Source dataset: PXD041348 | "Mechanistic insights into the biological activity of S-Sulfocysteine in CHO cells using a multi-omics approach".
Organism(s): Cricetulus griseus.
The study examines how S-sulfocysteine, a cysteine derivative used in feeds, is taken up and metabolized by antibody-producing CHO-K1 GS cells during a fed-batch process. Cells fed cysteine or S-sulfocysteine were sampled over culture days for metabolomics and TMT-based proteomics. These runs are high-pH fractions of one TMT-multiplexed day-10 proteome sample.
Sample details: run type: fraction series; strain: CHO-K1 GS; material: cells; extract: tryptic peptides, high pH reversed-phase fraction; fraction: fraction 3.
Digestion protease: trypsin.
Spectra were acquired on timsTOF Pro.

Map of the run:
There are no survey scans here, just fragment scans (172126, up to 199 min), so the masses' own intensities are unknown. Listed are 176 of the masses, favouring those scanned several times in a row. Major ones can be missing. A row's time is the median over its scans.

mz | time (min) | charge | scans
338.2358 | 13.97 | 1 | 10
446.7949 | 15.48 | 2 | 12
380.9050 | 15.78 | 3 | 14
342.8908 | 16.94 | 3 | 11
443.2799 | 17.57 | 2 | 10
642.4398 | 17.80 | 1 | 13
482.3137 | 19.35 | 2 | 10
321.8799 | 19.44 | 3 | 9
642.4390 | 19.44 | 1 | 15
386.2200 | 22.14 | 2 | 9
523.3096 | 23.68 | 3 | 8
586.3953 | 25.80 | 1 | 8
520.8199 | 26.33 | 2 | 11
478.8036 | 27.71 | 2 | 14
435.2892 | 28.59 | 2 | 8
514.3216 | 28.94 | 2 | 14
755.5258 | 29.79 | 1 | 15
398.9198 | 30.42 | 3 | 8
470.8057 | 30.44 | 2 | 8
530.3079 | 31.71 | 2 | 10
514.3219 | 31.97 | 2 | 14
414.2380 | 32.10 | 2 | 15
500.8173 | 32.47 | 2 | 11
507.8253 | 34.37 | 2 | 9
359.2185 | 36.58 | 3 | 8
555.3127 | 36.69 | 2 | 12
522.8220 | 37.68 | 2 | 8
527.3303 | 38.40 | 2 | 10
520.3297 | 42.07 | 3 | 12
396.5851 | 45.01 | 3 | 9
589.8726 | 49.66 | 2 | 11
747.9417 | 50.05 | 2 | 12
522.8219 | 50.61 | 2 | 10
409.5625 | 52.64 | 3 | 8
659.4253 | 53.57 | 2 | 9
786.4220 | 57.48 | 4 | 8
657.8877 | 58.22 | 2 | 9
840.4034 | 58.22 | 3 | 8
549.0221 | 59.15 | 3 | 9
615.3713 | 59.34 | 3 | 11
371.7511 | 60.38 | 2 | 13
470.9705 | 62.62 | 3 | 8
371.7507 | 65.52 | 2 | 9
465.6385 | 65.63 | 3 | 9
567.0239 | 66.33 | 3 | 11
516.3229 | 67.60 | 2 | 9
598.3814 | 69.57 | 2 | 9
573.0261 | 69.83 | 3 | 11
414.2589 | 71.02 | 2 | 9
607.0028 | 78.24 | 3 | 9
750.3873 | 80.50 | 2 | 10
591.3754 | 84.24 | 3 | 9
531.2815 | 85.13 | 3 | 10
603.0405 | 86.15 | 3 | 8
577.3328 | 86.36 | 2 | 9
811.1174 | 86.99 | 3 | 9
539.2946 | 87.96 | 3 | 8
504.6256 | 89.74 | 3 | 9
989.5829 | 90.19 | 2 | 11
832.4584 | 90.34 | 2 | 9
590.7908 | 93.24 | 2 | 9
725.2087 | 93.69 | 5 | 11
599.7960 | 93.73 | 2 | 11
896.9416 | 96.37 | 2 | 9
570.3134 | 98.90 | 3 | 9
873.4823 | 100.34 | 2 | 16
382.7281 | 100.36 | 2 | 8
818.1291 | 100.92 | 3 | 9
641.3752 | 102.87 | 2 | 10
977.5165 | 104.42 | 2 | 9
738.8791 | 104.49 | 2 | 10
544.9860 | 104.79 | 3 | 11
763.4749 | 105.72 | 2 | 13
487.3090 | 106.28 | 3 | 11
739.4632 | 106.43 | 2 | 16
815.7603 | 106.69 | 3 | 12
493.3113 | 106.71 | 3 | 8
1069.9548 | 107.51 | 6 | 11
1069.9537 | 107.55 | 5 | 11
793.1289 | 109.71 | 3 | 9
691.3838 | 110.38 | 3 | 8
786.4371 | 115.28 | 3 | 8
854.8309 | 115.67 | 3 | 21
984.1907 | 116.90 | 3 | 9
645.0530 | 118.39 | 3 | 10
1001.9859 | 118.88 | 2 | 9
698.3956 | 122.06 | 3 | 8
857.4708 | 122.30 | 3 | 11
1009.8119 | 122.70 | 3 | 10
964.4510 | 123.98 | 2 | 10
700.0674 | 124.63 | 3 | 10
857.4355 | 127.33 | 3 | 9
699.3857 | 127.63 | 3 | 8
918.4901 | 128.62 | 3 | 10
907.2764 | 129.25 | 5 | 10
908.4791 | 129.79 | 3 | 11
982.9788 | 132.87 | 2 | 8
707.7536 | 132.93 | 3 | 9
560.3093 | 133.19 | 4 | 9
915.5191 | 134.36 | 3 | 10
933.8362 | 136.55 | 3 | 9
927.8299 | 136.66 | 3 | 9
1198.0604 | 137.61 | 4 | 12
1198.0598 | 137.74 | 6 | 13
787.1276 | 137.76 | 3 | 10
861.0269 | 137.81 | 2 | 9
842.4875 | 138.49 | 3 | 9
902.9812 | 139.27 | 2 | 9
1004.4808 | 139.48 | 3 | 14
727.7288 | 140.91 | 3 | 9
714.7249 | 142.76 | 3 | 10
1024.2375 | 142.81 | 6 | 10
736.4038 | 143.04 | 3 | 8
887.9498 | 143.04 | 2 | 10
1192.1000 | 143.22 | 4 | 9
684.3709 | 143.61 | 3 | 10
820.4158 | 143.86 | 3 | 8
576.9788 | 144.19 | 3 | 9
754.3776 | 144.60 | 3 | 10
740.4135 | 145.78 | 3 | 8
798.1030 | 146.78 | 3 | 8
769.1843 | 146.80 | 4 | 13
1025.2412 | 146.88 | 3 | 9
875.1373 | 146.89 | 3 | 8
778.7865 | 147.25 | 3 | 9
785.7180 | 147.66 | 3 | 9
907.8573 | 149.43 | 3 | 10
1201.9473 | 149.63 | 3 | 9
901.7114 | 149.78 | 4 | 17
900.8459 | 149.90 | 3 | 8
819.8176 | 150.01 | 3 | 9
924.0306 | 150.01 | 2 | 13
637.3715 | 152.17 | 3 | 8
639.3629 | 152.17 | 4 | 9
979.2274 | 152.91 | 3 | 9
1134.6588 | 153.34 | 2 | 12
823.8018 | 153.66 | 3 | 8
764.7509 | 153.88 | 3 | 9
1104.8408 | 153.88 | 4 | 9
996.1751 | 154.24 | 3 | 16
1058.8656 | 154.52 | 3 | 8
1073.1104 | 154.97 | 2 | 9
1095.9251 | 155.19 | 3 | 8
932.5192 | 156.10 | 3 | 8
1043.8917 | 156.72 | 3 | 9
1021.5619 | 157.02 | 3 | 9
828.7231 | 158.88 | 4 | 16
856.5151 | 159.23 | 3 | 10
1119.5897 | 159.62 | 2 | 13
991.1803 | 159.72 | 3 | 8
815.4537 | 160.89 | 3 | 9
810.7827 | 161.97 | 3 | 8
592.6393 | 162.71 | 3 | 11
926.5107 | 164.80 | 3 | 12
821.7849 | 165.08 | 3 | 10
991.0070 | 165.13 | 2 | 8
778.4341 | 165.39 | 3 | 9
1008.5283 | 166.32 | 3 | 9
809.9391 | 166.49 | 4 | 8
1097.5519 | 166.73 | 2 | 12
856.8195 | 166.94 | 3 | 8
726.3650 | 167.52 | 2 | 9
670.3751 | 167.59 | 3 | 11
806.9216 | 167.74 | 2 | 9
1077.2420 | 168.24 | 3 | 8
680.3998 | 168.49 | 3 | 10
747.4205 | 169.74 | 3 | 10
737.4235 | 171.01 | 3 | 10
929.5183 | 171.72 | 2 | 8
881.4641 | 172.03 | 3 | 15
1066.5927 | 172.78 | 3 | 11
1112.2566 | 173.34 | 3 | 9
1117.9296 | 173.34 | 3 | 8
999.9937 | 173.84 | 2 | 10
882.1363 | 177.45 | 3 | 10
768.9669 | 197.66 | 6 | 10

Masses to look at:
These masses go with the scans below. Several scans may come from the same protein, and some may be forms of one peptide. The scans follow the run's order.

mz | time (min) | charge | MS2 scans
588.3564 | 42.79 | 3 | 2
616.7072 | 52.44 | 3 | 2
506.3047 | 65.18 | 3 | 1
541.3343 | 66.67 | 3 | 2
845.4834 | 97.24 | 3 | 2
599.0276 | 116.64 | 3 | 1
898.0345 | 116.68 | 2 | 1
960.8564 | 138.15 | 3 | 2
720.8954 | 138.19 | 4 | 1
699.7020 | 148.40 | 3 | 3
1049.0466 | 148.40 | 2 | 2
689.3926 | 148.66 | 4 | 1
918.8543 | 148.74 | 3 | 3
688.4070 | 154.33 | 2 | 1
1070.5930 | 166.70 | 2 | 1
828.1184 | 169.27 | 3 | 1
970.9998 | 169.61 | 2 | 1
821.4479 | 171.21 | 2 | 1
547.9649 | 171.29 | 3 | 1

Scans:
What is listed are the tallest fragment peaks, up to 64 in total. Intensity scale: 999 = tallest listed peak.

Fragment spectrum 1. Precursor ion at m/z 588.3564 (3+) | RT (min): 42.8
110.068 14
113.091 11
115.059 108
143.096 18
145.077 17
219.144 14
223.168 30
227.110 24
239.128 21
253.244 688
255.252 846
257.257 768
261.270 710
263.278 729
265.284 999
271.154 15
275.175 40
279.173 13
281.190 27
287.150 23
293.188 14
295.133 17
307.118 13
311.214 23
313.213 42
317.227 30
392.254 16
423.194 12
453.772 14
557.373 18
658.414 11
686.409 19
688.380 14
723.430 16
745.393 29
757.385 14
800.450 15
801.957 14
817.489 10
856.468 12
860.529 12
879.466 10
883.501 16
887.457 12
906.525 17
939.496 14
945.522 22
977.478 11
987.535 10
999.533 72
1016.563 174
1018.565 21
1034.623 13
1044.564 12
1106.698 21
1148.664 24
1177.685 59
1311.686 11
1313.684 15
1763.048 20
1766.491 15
Top candidate: (+304.21)-SK(+304.21)TDGSQK(+304.21), probability 0.90
From: Matrin-3 (Matr3, A0A8C2MN99)
Matched peaks: 723.430 is y4; 939.496 is y6; 686.409 is y7++; 392.254 is b1; 1763.048 is p

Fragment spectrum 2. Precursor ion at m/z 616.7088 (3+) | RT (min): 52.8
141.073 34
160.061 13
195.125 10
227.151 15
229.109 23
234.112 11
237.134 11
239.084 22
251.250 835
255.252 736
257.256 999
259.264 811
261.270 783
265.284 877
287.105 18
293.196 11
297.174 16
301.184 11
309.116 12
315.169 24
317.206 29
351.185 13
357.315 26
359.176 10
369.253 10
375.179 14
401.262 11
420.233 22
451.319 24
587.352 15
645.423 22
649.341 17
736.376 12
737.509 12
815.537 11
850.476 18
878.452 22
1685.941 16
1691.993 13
Top candidate: (+304.21)-DASASAASK(+304.21)K(+304.21), probability 0.75
From: Matrin-3 (Matr3, A0A8C2MN99), if the peptide is right
Matched peaks: 451.319 is y1; 420.233 is b1; 649.341 is b4; 736.376 is b5; 878.452 is b7

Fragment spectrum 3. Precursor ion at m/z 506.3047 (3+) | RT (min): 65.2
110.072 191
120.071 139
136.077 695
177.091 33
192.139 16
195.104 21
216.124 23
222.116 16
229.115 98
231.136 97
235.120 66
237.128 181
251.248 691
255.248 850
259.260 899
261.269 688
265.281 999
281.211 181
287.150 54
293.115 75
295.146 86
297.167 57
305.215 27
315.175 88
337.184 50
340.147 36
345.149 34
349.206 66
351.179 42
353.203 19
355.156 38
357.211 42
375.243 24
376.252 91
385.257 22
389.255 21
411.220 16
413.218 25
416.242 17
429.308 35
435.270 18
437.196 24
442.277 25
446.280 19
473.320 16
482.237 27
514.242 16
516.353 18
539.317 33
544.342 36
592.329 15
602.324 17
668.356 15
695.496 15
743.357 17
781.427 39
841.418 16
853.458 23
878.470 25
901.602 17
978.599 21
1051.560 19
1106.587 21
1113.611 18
Top candidate: (+304.21)-AYELEK(+304.21)R, probability 0.80
From: Nuclear FMR1 interacting protein 2 (LOC100757378, A0A8C2MPD8), if the peptide is right
Matched peaks: 978.599 is y5; 376.252 is b1; 539.317 is b2; 668.356 is b3; 781.427 is b4; 136.077 is imm. Y; 305.215 is whole tag

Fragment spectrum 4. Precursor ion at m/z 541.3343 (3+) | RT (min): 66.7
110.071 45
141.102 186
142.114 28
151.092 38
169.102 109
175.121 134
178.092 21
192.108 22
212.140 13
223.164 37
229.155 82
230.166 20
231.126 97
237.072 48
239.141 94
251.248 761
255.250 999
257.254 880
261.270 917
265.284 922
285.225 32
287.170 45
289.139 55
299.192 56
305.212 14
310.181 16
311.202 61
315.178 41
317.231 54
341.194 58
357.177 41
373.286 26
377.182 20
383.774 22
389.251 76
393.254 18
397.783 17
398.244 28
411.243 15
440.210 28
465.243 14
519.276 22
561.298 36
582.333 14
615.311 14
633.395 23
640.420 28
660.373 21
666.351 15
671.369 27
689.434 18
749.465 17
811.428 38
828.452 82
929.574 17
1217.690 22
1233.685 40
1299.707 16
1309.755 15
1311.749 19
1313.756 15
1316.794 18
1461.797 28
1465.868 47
Top candidate: (+304.21)-GK(+304.21)PAVGDTLR, probability 0.90
From: Nuclear FMR1 interacting protein 2 (LOC100757378, A0A8C2MPD8)
Matched peaks: 175.121 is y1; 389.251 is y3; 561.298 is y5; 660.373 is y6; 828.452 is y8; 811.428 is y8-NH3; 1316.794 is b8-H2O; 305.212 is whole tag

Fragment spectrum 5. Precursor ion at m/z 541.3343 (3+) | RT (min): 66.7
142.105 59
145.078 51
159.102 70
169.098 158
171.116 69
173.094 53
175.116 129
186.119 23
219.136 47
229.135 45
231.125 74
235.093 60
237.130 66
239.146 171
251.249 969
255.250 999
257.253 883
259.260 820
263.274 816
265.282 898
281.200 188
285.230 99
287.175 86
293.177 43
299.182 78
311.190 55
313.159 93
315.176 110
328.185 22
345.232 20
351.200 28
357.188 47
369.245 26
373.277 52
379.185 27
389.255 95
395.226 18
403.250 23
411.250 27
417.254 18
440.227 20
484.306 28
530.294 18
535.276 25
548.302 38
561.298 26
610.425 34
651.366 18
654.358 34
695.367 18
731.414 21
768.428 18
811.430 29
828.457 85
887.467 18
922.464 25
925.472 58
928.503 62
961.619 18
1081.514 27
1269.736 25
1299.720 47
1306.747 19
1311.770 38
Same precursor as scan 4 and at about the same time. The peaks in common include that scan's y1, y3, y5 and y8.
Top candidate: (+304.21)-GK(+304.21)PAVGDTLR, probability 0.90
From: Nuclear FMR1 interacting protein 2 (LOC100757378, A0A8C2MPD8)
Matched peaks: 175.116 is y1; 389.255 is y3; 561.298 is y5; 731.414 is y7; 828.457 is y8; 811.430 is y8-NH3

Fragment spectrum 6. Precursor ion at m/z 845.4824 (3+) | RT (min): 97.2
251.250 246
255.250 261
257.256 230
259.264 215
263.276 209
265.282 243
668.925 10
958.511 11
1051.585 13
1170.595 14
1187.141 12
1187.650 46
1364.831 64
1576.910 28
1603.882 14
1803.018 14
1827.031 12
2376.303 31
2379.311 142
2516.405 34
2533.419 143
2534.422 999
Top candidate: (+304.21)-QGLESLK(+304.21)PDYSEQK(+304.21), probability 0.90
From: Nuclear FMR1 interacting protein 2 (LOC100757378, A0A8C2MPD8)
Matched peaks: 958.511 is y5; 1170.595 is y7; 1803.018 is y10; 1051.585 is y13++; 1364.831 is b7; 1576.910 is b9; 1827.031 is b11; 2534.422 is p

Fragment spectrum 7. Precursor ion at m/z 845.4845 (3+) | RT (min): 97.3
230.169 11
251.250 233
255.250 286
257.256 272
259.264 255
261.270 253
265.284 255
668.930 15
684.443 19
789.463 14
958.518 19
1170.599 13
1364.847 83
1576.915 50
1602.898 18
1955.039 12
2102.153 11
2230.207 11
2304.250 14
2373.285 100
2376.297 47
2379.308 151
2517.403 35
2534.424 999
The same precursor as scan 6 and at about the same time. Shared peaks include scan 6's b7, b9, y5 and y7.
Top candidate: (+304.21)-QGLESLK(+304.21)PDYSEQK(+304.21), probability 0.90
From: Nuclear FMR1 interacting protein 2 (LOC100757378, A0A8C2MPD8)
Matched peaks: 958.518 is y5; 1170.599 is y7; 1602.898 is y8; 2102.153 is y13; 1364.847 is b7; 1576.915 is b9; 2534.424 is p

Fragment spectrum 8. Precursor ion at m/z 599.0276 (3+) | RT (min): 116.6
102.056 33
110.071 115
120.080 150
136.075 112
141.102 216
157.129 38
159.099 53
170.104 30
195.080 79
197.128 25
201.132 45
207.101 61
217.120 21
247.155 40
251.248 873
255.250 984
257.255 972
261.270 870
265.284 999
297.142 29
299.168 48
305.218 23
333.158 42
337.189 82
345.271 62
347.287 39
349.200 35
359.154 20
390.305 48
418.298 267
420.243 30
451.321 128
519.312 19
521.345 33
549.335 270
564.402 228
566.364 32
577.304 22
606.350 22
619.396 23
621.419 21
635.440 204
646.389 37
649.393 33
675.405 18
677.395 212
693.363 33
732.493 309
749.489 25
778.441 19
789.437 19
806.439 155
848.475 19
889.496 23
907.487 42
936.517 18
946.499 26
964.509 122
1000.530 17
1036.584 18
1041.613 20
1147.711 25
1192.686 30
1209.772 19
Top candidate: (+304.21)-IMQETGVPALK(+304.21), probability 0.99
From: Nuclear FMR1 interacting protein 2 (LOC100757378, A0A8C2MPD8)
Matched peaks: 451.321 is y1; 564.402 is y2; 635.440 is y3; 732.493 is y4; 418.298 is b1; 549.335 is b2; 677.395 is b3; 806.439 is b4; 907.487 is b5; 964.509 is b6; 946.499 is b6-H2O; 390.305 is a1; 521.345 is a2; 778.441 is a4; 936.517 is a6; 359.154 is QET internal; 102.056 is imm. E

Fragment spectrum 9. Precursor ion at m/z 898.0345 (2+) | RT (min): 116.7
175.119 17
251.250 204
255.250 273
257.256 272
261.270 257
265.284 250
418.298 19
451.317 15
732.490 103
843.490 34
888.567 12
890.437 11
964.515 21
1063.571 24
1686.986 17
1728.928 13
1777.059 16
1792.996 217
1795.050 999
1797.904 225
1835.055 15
The same neutral mass as scan 8, at another charge and at about the same time. Shared peaks include scan 8's b1, b6, y1 and y4.
Top candidate: (+304.21)-IMQETGVPALK(+304.21), probability 0.90
From: Nuclear FMR1 interacting protein 2 (LOC100757378, A0A8C2MPD8)
Matched peaks: 451.317 is y1; 732.490 is y4; 888.567 is y6; 418.298 is b1; 964.515 is b6; 1063.571 is b7; 1795.050 is p

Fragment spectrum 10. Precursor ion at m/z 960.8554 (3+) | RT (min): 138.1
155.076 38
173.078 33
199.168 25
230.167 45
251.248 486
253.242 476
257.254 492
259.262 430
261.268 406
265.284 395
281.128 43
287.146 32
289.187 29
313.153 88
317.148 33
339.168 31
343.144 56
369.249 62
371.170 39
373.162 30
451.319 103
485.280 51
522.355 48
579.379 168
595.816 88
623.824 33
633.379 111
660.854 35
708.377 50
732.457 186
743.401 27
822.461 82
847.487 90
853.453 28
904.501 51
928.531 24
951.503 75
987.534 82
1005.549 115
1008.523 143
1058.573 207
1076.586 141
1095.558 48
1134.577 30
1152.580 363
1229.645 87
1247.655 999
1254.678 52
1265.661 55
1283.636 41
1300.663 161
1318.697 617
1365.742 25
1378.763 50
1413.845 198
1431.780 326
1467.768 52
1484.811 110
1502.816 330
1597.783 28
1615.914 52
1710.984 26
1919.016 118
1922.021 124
Top candidate: (+304.21)-GVTAVDGTANGALALLGSGEDQGAK(+304.21), probability 0.99
From: Amino acid transporter (Slc1a5, A0A3L7H4J3)
Matched peaks: 451.319 is y1; 522.355 is y2; 579.379 is y3; 822.461 is y5; 951.503 is y6; 1008.523 is y7; 1095.558 is y8; 1152.580 is y9; 1265.661 is y10; 1378.763 is y11; 633.379 is b4; 732.457 is b5; 847.487 is b6; 904.501 is b7; 1005.549 is b8; 1076.586 is b9; 1247.655 is b11; 1318.697 is b12; 1431.780 is b13; 1502.816 is b14; 1615.914 is b15; 1134.577 is y9-H2O; 987.534 is b8-H2O; 1058.573 is b9-H2O; 1229.645 is b11-H2O; 1300.663 is b12-H2O; 1484.811 is b14-H2O; 1710.984 is b16-H2O; 369.249 is ALAL internal

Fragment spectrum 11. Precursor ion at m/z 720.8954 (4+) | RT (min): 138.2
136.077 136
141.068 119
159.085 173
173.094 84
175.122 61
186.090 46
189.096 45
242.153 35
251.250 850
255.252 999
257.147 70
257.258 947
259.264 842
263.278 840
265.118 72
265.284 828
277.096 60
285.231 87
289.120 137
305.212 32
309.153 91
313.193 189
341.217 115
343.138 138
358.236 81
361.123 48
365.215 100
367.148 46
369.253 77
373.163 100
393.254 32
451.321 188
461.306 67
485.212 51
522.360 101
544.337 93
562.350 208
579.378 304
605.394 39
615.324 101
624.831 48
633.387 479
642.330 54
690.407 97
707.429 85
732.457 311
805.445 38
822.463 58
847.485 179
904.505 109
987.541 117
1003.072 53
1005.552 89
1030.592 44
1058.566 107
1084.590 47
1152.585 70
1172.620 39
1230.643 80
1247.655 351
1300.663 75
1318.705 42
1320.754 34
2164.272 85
The same neutral mass as scan 10, at another charge and at about the same time. Recurring here: scan 10's b8, b11, b12, y1, y2, y3, y5 and y9.
Top candidate: (+304.21)-GVTAVDGTANGALALLGSGEDQGAK(+304.21), probability 0.99
From: Amino acid transporter (Slc1a5, A0A3L7H4J3)
Matched peaks: 451.321 is y1; 522.360 is y2; 579.378 is y3; 707.429 is y4; 822.463 is y5; 1152.585 is y9; 461.306 is b2; 562.350 is b3; 633.387 is b4; 732.457 is b5; 847.485 is b6; 904.505 is b7; 1005.552 is b8; 1247.655 is b11; 1318.705 is b12; 690.407 is y4-NH3; 805.445 is y5-NH3; 624.831 is y10-NH3++; 544.337 is b3-H2O; 987.541 is b8-H2O; 1058.566 is b9-H2O; 1172.620 is b10-H2O; 1230.643 is b11-NH3; 1300.663 is b12-H2O; 605.394 is a4; 305.212 is whole tag

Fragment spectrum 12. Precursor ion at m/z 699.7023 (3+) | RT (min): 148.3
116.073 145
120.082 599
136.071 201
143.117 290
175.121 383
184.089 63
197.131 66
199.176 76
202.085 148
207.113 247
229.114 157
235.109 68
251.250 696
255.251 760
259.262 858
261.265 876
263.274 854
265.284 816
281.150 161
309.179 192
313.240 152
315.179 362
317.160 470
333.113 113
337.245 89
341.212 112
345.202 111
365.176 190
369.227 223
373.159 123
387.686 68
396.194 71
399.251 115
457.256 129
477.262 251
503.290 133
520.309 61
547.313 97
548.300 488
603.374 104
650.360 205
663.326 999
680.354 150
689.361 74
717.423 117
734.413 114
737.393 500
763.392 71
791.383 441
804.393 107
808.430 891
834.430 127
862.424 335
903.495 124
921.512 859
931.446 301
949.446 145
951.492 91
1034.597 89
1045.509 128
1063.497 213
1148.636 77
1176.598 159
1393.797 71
Top candidate: (+304.21)-GDADQASNILASFGLSAR, probability 0.99
From: Matrin-3 (Matr3, A0A8C2MN99)
Matched peaks: 175.121 is y1; 503.290 is y5; 650.360 is y6; 737.393 is y7; 808.430 is y8; 921.512 is y9; 1034.597 is y10; 1148.636 is y11; 477.262 is b2; 548.300 is b3; 663.326 is b4; 791.383 is b5; 862.424 is b6; 949.446 is b7; 1063.497 is b8; 315.179 is y3-H2O; 903.495 is y9-H2O; 931.446 is b7-H2O; 520.309 is a3; 763.392 is a5; 834.430 is a6; 207.113 is SF-CO internal; 235.109 is SF internal; 120.082 is imm. F

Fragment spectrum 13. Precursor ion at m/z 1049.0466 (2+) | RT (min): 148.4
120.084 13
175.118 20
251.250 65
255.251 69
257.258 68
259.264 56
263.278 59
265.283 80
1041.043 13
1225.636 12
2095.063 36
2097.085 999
Top candidate: (+304.21)-GDADQASNILASFGLSAR, probability 0.60
From: Matrin-3 (Matr3, A0A8C2MN99), if the peptide is right
Matched peaks: 175.118 is y1; 2097.085 is p

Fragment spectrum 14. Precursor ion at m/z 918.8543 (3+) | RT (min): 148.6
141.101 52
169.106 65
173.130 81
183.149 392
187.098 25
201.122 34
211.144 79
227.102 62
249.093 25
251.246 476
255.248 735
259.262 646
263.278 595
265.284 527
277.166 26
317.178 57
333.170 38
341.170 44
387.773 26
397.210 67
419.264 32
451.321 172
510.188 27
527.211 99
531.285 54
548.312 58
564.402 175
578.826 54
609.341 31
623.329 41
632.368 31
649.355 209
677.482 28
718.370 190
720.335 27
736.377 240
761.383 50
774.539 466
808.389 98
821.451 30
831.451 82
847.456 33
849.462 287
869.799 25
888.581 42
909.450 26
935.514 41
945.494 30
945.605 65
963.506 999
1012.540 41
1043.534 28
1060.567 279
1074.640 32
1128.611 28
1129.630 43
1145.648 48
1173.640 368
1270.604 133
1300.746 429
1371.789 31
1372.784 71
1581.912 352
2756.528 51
Top candidate: (+304.21)-NETSLNPLPLAPEEGNPLLK(+304.21), probability 0.99
From: Amino acid transporter (Slc1a5, A0A3L7H4J3)
Matched peaks: 451.321 is y1; 564.402 is y2; 677.482 is y3; 774.539 is y4; 387.773 is y4++; 888.581 is y5; 945.605 is y6; 1074.640 is y7; 1300.746 is y9; 1371.789 is y10; 1581.912 is y12; 736.377 is b4; 849.462 is b5; 963.506 is b6; 1060.567 is b7; 1173.640 is b8; 718.370 is b4-H2O; 831.451 is b5-H2O; 945.494 is b6-H2O; 1043.534 is b7-NH3; 935.514 is a6; 1145.648 is a8; 173.130 is SL-CO internal; 183.149 is PL-CO internal; 201.122 is SL internal; 211.144 is PL internal; 227.102 is PE internal; 527.211 is PEEGN internal

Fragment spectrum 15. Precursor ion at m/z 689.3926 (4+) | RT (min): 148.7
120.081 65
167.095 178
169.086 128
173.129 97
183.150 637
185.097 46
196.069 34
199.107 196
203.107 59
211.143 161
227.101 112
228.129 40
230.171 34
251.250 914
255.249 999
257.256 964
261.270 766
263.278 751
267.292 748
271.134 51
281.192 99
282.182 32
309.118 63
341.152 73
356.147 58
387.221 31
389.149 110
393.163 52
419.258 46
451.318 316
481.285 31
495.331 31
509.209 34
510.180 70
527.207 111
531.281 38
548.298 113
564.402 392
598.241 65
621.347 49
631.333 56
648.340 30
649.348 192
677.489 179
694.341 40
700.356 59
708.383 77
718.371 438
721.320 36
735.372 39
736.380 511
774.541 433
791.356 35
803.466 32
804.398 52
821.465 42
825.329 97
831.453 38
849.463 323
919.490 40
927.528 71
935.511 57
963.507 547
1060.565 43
The same neutral mass as scan 14, in a different charge state and at about the same time. Shared peaks include that scan's b4, b5, b6, b7, y1, y2, y3 and y4.
Top candidate: (+304.21)-NETSLNPLPLAPEEGNPLLK(+304.21), probability 0.99
From: Amino acid transporter (Slc1a5, A0A3L7H4J3)
Matched peaks: 451.318 is y1; 564.402 is y2; 677.489 is y3; 774.541 is y4; 419.258 is b1; 548.298 is b2; 649.348 is b3; 736.380 is b4; 849.463 is b5; 963.507 is b6; 1060.565 is b7; 631.333 is b3-H2O; 718.371 is b4-H2O; 831.453 is b5-H2O; 621.347 is a3; 708.383 is a4; 821.465 is a5; 935.511 is a6; 282.182 is PLA internal; 356.147 is PEE internal; 527.207 is PEEGN internal

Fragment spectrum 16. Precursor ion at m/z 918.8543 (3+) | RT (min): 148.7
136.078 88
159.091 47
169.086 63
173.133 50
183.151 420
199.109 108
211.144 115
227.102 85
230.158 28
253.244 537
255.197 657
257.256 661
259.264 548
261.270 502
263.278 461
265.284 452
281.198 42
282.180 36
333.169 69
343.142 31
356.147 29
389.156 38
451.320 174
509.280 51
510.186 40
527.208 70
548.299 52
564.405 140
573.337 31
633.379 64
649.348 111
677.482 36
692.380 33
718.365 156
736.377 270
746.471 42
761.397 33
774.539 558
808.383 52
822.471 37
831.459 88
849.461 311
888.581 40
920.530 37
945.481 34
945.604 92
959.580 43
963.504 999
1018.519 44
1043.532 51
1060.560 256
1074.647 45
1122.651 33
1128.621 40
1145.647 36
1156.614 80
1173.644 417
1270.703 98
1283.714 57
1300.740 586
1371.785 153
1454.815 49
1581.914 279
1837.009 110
Same precursor as scan 14 and at about the same time. Shared peaks include scan 14's y3, y4, y5, y6, y7, y9, y10 and y12.
Top candidate: (+304.21)-NETSLNPLPLAPEEGNPLLK(+304.21), probability 0.99
From: Amino acid transporter (Slc1a5, A0A3L7H4J3)
Matched peaks: 451.320 is y1; 564.405 is y2; 677.482 is y3; 774.539 is y4; 888.581 is y5; 945.604 is y6; 1074.647 is y7; 1300.740 is y9; 1371.785 is y10; 1581.914 is y12; 548.299 is b2; 649.348 is b3; 736.377 is b4; 849.461 is b5; 963.504 is b6; 1060.560 is b7; 1173.644 is b8; 1270.703 is b9; 1454.815 is b11; 1283.714 is y9-NH3; 718.365 is b4-H2O; 831.459 is b5-H2O; 1043.532 is b7-NH3; 1156.614 is b8-NH3; 1145.647 is a8; 199.109 is PE-CO internal; 211.144 is PL internal; 227.102 is PE internal; 282.180 is PLA internal; 356.147 is PEE internal; 527.208 is PEEGN internal

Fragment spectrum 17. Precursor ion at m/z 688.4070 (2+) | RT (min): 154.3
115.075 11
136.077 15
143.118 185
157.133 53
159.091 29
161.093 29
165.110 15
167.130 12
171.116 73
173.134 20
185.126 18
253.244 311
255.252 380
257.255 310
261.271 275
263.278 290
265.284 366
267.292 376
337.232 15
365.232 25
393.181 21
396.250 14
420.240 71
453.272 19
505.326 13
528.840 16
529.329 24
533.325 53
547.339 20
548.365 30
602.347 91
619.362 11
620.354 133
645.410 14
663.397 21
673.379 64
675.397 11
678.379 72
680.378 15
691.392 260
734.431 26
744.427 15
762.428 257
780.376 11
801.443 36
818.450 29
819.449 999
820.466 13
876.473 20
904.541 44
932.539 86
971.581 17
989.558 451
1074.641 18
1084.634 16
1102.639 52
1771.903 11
Top candidate: (+304.21)-DLSAAGIGLLAA, probability 0.99
From: Matrin-3 (Matr3, A0A8C2MN99)
Matched peaks: 161.093 is y2; 420.240 is b1; 533.325 is b2; 620.354 is b3; 691.392 is b4; 762.428 is b5; 819.449 is b6; 932.539 is b7; 989.558 is b8; 1102.639 is b9; 602.347 is b3-H2O; 673.379 is b4-H2O; 744.427 is b5-H2O; 801.443 is b6-H2O; 1084.634 is b9-H2O; 505.326 is a2; 663.397 is a4; 734.431 is a5; 904.541 is a7; 1074.641 is a9; 157.133 is LA-CO internal; 185.126 is LA internal

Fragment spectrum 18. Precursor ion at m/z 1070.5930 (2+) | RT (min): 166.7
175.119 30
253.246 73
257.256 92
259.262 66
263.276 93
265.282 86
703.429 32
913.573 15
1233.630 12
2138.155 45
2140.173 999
Top candidate: (+304.21)-DLGLPIPNQWLEVADR, probability 0.60
From: Protein-glucosylgalactosylhydroxylysine glucosidase (H671_3g10398, A0A061IDM2), if the peptide is right
Matched peaks: 175.119 is y1; 703.429 is b4; 913.573 is b6; 2140.173 is p

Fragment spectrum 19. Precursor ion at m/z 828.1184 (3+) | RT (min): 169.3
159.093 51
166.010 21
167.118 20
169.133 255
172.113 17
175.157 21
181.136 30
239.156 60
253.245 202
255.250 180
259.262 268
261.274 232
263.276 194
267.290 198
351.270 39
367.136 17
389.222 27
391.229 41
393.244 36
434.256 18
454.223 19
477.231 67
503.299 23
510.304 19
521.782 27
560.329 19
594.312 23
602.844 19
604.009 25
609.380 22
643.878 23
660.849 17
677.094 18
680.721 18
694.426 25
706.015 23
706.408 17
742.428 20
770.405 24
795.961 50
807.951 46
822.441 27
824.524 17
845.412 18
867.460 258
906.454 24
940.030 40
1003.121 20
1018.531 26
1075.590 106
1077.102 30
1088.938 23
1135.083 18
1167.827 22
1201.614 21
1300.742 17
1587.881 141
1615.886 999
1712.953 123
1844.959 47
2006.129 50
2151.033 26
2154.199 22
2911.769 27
Top candidate: (+304.21)-EDSWTLFK(+304.21)PPPVFPVD, probability 0.55
From: Nuclear FMR1 interacting protein 2 (LOC100757378, A0A8C2MPD8), if the peptide is right
Matched peaks: 477.231 is y4; 770.405 is y7; 867.460 is y8; 434.256 is b1; 1615.886 is b8; 1712.953 is b9; 2006.129 is b12; 1077.102 is b13++; 1018.531 is b6-H2O; 822.441 is p-NH3+++; 159.093 is imm. W

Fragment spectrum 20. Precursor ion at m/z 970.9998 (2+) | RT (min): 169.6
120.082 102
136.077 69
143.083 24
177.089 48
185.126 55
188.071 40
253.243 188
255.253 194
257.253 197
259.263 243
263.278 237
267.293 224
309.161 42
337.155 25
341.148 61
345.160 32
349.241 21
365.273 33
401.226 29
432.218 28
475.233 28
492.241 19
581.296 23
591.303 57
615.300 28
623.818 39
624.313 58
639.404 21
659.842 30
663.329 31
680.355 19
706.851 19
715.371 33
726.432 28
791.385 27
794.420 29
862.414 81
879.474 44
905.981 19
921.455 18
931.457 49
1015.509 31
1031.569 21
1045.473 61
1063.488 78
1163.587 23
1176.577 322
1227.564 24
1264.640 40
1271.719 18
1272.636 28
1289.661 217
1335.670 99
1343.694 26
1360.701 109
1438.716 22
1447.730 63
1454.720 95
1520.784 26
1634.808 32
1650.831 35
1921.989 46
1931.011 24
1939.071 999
Relative to scan 12, the neutral mass is about 156.10 Da lighter. Recurring here: that scan's b4, b5, b6 and b8. Shifted by that mass: that scan's y7 to 581.296 (y6 here).
Top candidate: (+304.21)-GDADQASNILASFGLSA, probability 0.99
From: Matrin-3 (Matr3, A0A8C2MN99)
Matched peaks: 177.089 is y2; 581.296 is y6; 663.329 is b4; 791.385 is b5; 862.414 is b6; 1063.488 is b8; 1176.577 is b9; 1289.661 is b10; 1360.701 is b11; 1447.730 is b12; 931.457 is b7-H2O; 1045.473 is b8-H2O; 1272.636 is b10-NH3; 1343.694 is b11-NH3; 1634.808 is b14-NH3; 120.082 is imm. F

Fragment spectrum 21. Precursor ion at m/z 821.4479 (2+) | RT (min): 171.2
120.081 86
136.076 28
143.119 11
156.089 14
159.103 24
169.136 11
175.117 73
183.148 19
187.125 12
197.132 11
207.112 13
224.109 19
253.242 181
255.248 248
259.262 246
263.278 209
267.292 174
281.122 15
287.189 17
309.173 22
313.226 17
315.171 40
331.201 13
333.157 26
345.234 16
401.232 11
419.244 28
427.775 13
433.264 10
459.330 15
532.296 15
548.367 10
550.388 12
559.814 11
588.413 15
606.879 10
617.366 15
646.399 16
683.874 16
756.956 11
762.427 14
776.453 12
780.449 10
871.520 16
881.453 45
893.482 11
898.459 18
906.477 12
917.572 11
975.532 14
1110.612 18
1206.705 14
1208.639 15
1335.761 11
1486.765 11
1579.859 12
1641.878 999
Top candidate: (+304.21)-EVLDSFLDLMR, probability 0.90
From: Amino acid transporter (Slc1a5, A0A3L7H4J3)
Matched peaks: 175.117 is y1; 419.244 is y3; 881.453 is y7; 1208.639 is y10; 646.399 is b3; 401.232 is y3-H2O; 315.171 is y5-H2O++; 1641.878 is p; 120.081 is imm. F

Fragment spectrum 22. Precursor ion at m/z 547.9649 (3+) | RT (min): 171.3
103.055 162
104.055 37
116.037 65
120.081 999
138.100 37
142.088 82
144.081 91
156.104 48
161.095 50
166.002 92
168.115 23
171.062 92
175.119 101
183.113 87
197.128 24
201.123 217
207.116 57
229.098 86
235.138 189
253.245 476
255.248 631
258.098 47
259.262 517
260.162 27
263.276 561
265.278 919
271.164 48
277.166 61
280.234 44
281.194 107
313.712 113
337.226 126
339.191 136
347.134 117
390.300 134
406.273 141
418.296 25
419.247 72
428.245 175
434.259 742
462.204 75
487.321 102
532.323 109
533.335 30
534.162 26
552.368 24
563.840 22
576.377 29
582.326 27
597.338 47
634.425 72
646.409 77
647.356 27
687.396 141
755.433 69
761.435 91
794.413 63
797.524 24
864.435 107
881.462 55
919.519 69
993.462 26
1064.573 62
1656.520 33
The same neutral mass as scan 21, at another charge and at about the same time. Recurring here: scan 21's b3, y1, y3 and y7.
Top candidate: (+304.21)-EVLDSFLDLMR, probability 0.98
From: Amino acid transporter (Slc1a5, A0A3L7H4J3)
Matched peaks: 175.119 is y1; 419.247 is y3; 647.356 is y5; 794.413 is y6; 881.462 is y7; 434.259 is b1; 533.335 is b2; 646.409 is b3; 761.435 is b4; 864.435 is y7-NH3; 104.055 is imm. M; 120.081 is imm. F

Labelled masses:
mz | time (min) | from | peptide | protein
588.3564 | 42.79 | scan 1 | (+304.21)-SK(+304.21)TDGSQK(+304.21) | Matr3
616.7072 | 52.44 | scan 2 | (+304.21)-DASASAASK(+304.21)K(+304.21) (uncertain) | Matr3, if the peptide is right
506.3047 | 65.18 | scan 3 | (+304.21)-AYELEK(+304.21)R (uncertain) | Nuclear FMR1 interacting protein 2 (A0A8C2MPD8), if the peptide is right
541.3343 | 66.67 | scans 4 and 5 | (+304.21)-GK(+304.21)PAVGDTLR | Nuclear FMR1 interacting protein 2 (A0A8C2MPD8)
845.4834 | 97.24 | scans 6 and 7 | (+304.21)-QGLESLK(+304.21)PDYSEQK(+304.21) | Nuclear FMR1 interacting protein 2 (A0A8C2MPD8)
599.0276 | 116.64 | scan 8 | (+304.21)-IMQETGVPALK(+304.21) | Nuclear FMR1 interacting protein 2 (A0A8C2MPD8)
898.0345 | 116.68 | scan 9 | (+304.21)-IMQETGVPALK(+304.21) | Nuclear FMR1 interacting protein 2 (A0A8C2MPD8)
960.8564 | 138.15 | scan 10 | (+304.21)-GVTAVDGTANGALALLGSGEDQGAK(+304.21) | Slc1a5
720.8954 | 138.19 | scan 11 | (+304.21)-GVTAVDGTANGALALLGSGEDQGAK(+304.21) | Slc1a5
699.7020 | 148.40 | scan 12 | (+304.21)-GDADQASNILASFGLSAR | Matr3
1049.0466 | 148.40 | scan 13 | (+304.21)-GDADQASNILASFGLSAR (uncertain) | Matr3, if the peptide is right
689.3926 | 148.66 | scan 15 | (+304.21)-NETSLNPLPLAPEEGNPLLK(+304.21) | Slc1a5
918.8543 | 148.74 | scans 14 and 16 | (+304.21)-NETSLNPLPLAPEEGNPLLK(+304.21) | Slc1a5
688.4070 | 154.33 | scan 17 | (+304.21)-DLSAAGIGLLAA | Matr3
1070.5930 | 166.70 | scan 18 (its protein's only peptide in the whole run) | (+304.21)-DLGLPIPNQWLEVADR (uncertain) | Protein-glucosylgalactosylhydroxylysine glucosidase (A0A061IDM2), if the peptide is right (rests on one peptide)
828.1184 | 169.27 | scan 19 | (+304.21)-EDSWTLFK(+304.21)PPPVFPVD (uncertain) | Nuclear FMR1 interacting protein 2 (A0A8C2MPD8), if the peptide is right
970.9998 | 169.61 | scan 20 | (+304.21)-GDADQASNILASFGLSA | Matr3
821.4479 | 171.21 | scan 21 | (+304.21)-EVLDSFLDLMR | Slc1a5
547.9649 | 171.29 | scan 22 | (+304.21)-EVLDSFLDLMR | Slc1a5

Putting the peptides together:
- Scans 1, 12, 17 and 20: 4 peptides of Matrin-3 (Matr3, A0A8C2MN99). These scans cover residues 20-31, 103-120 and 610-617 of its 847 residues. Scans 2 and 13 may belong here too.
- Scans 4, 5, 6, 7, 8 and 9: 3 peptides of Nuclear FMR1 interacting protein 2 (LOC100757378, A0A8C2MPD8). These scans cover residues 251-275 and 298-307 of its 700 residues. Scans 3 and 19 may belong here too.
- Scans 10, 11, 14, 15, 16, 21 and 22: 3 peptides of Amino acid transporter (Slc1a5, A0A3L7H4J3). These scans cover residues 12-36, 180-190 and 515-534 of its 552 residues.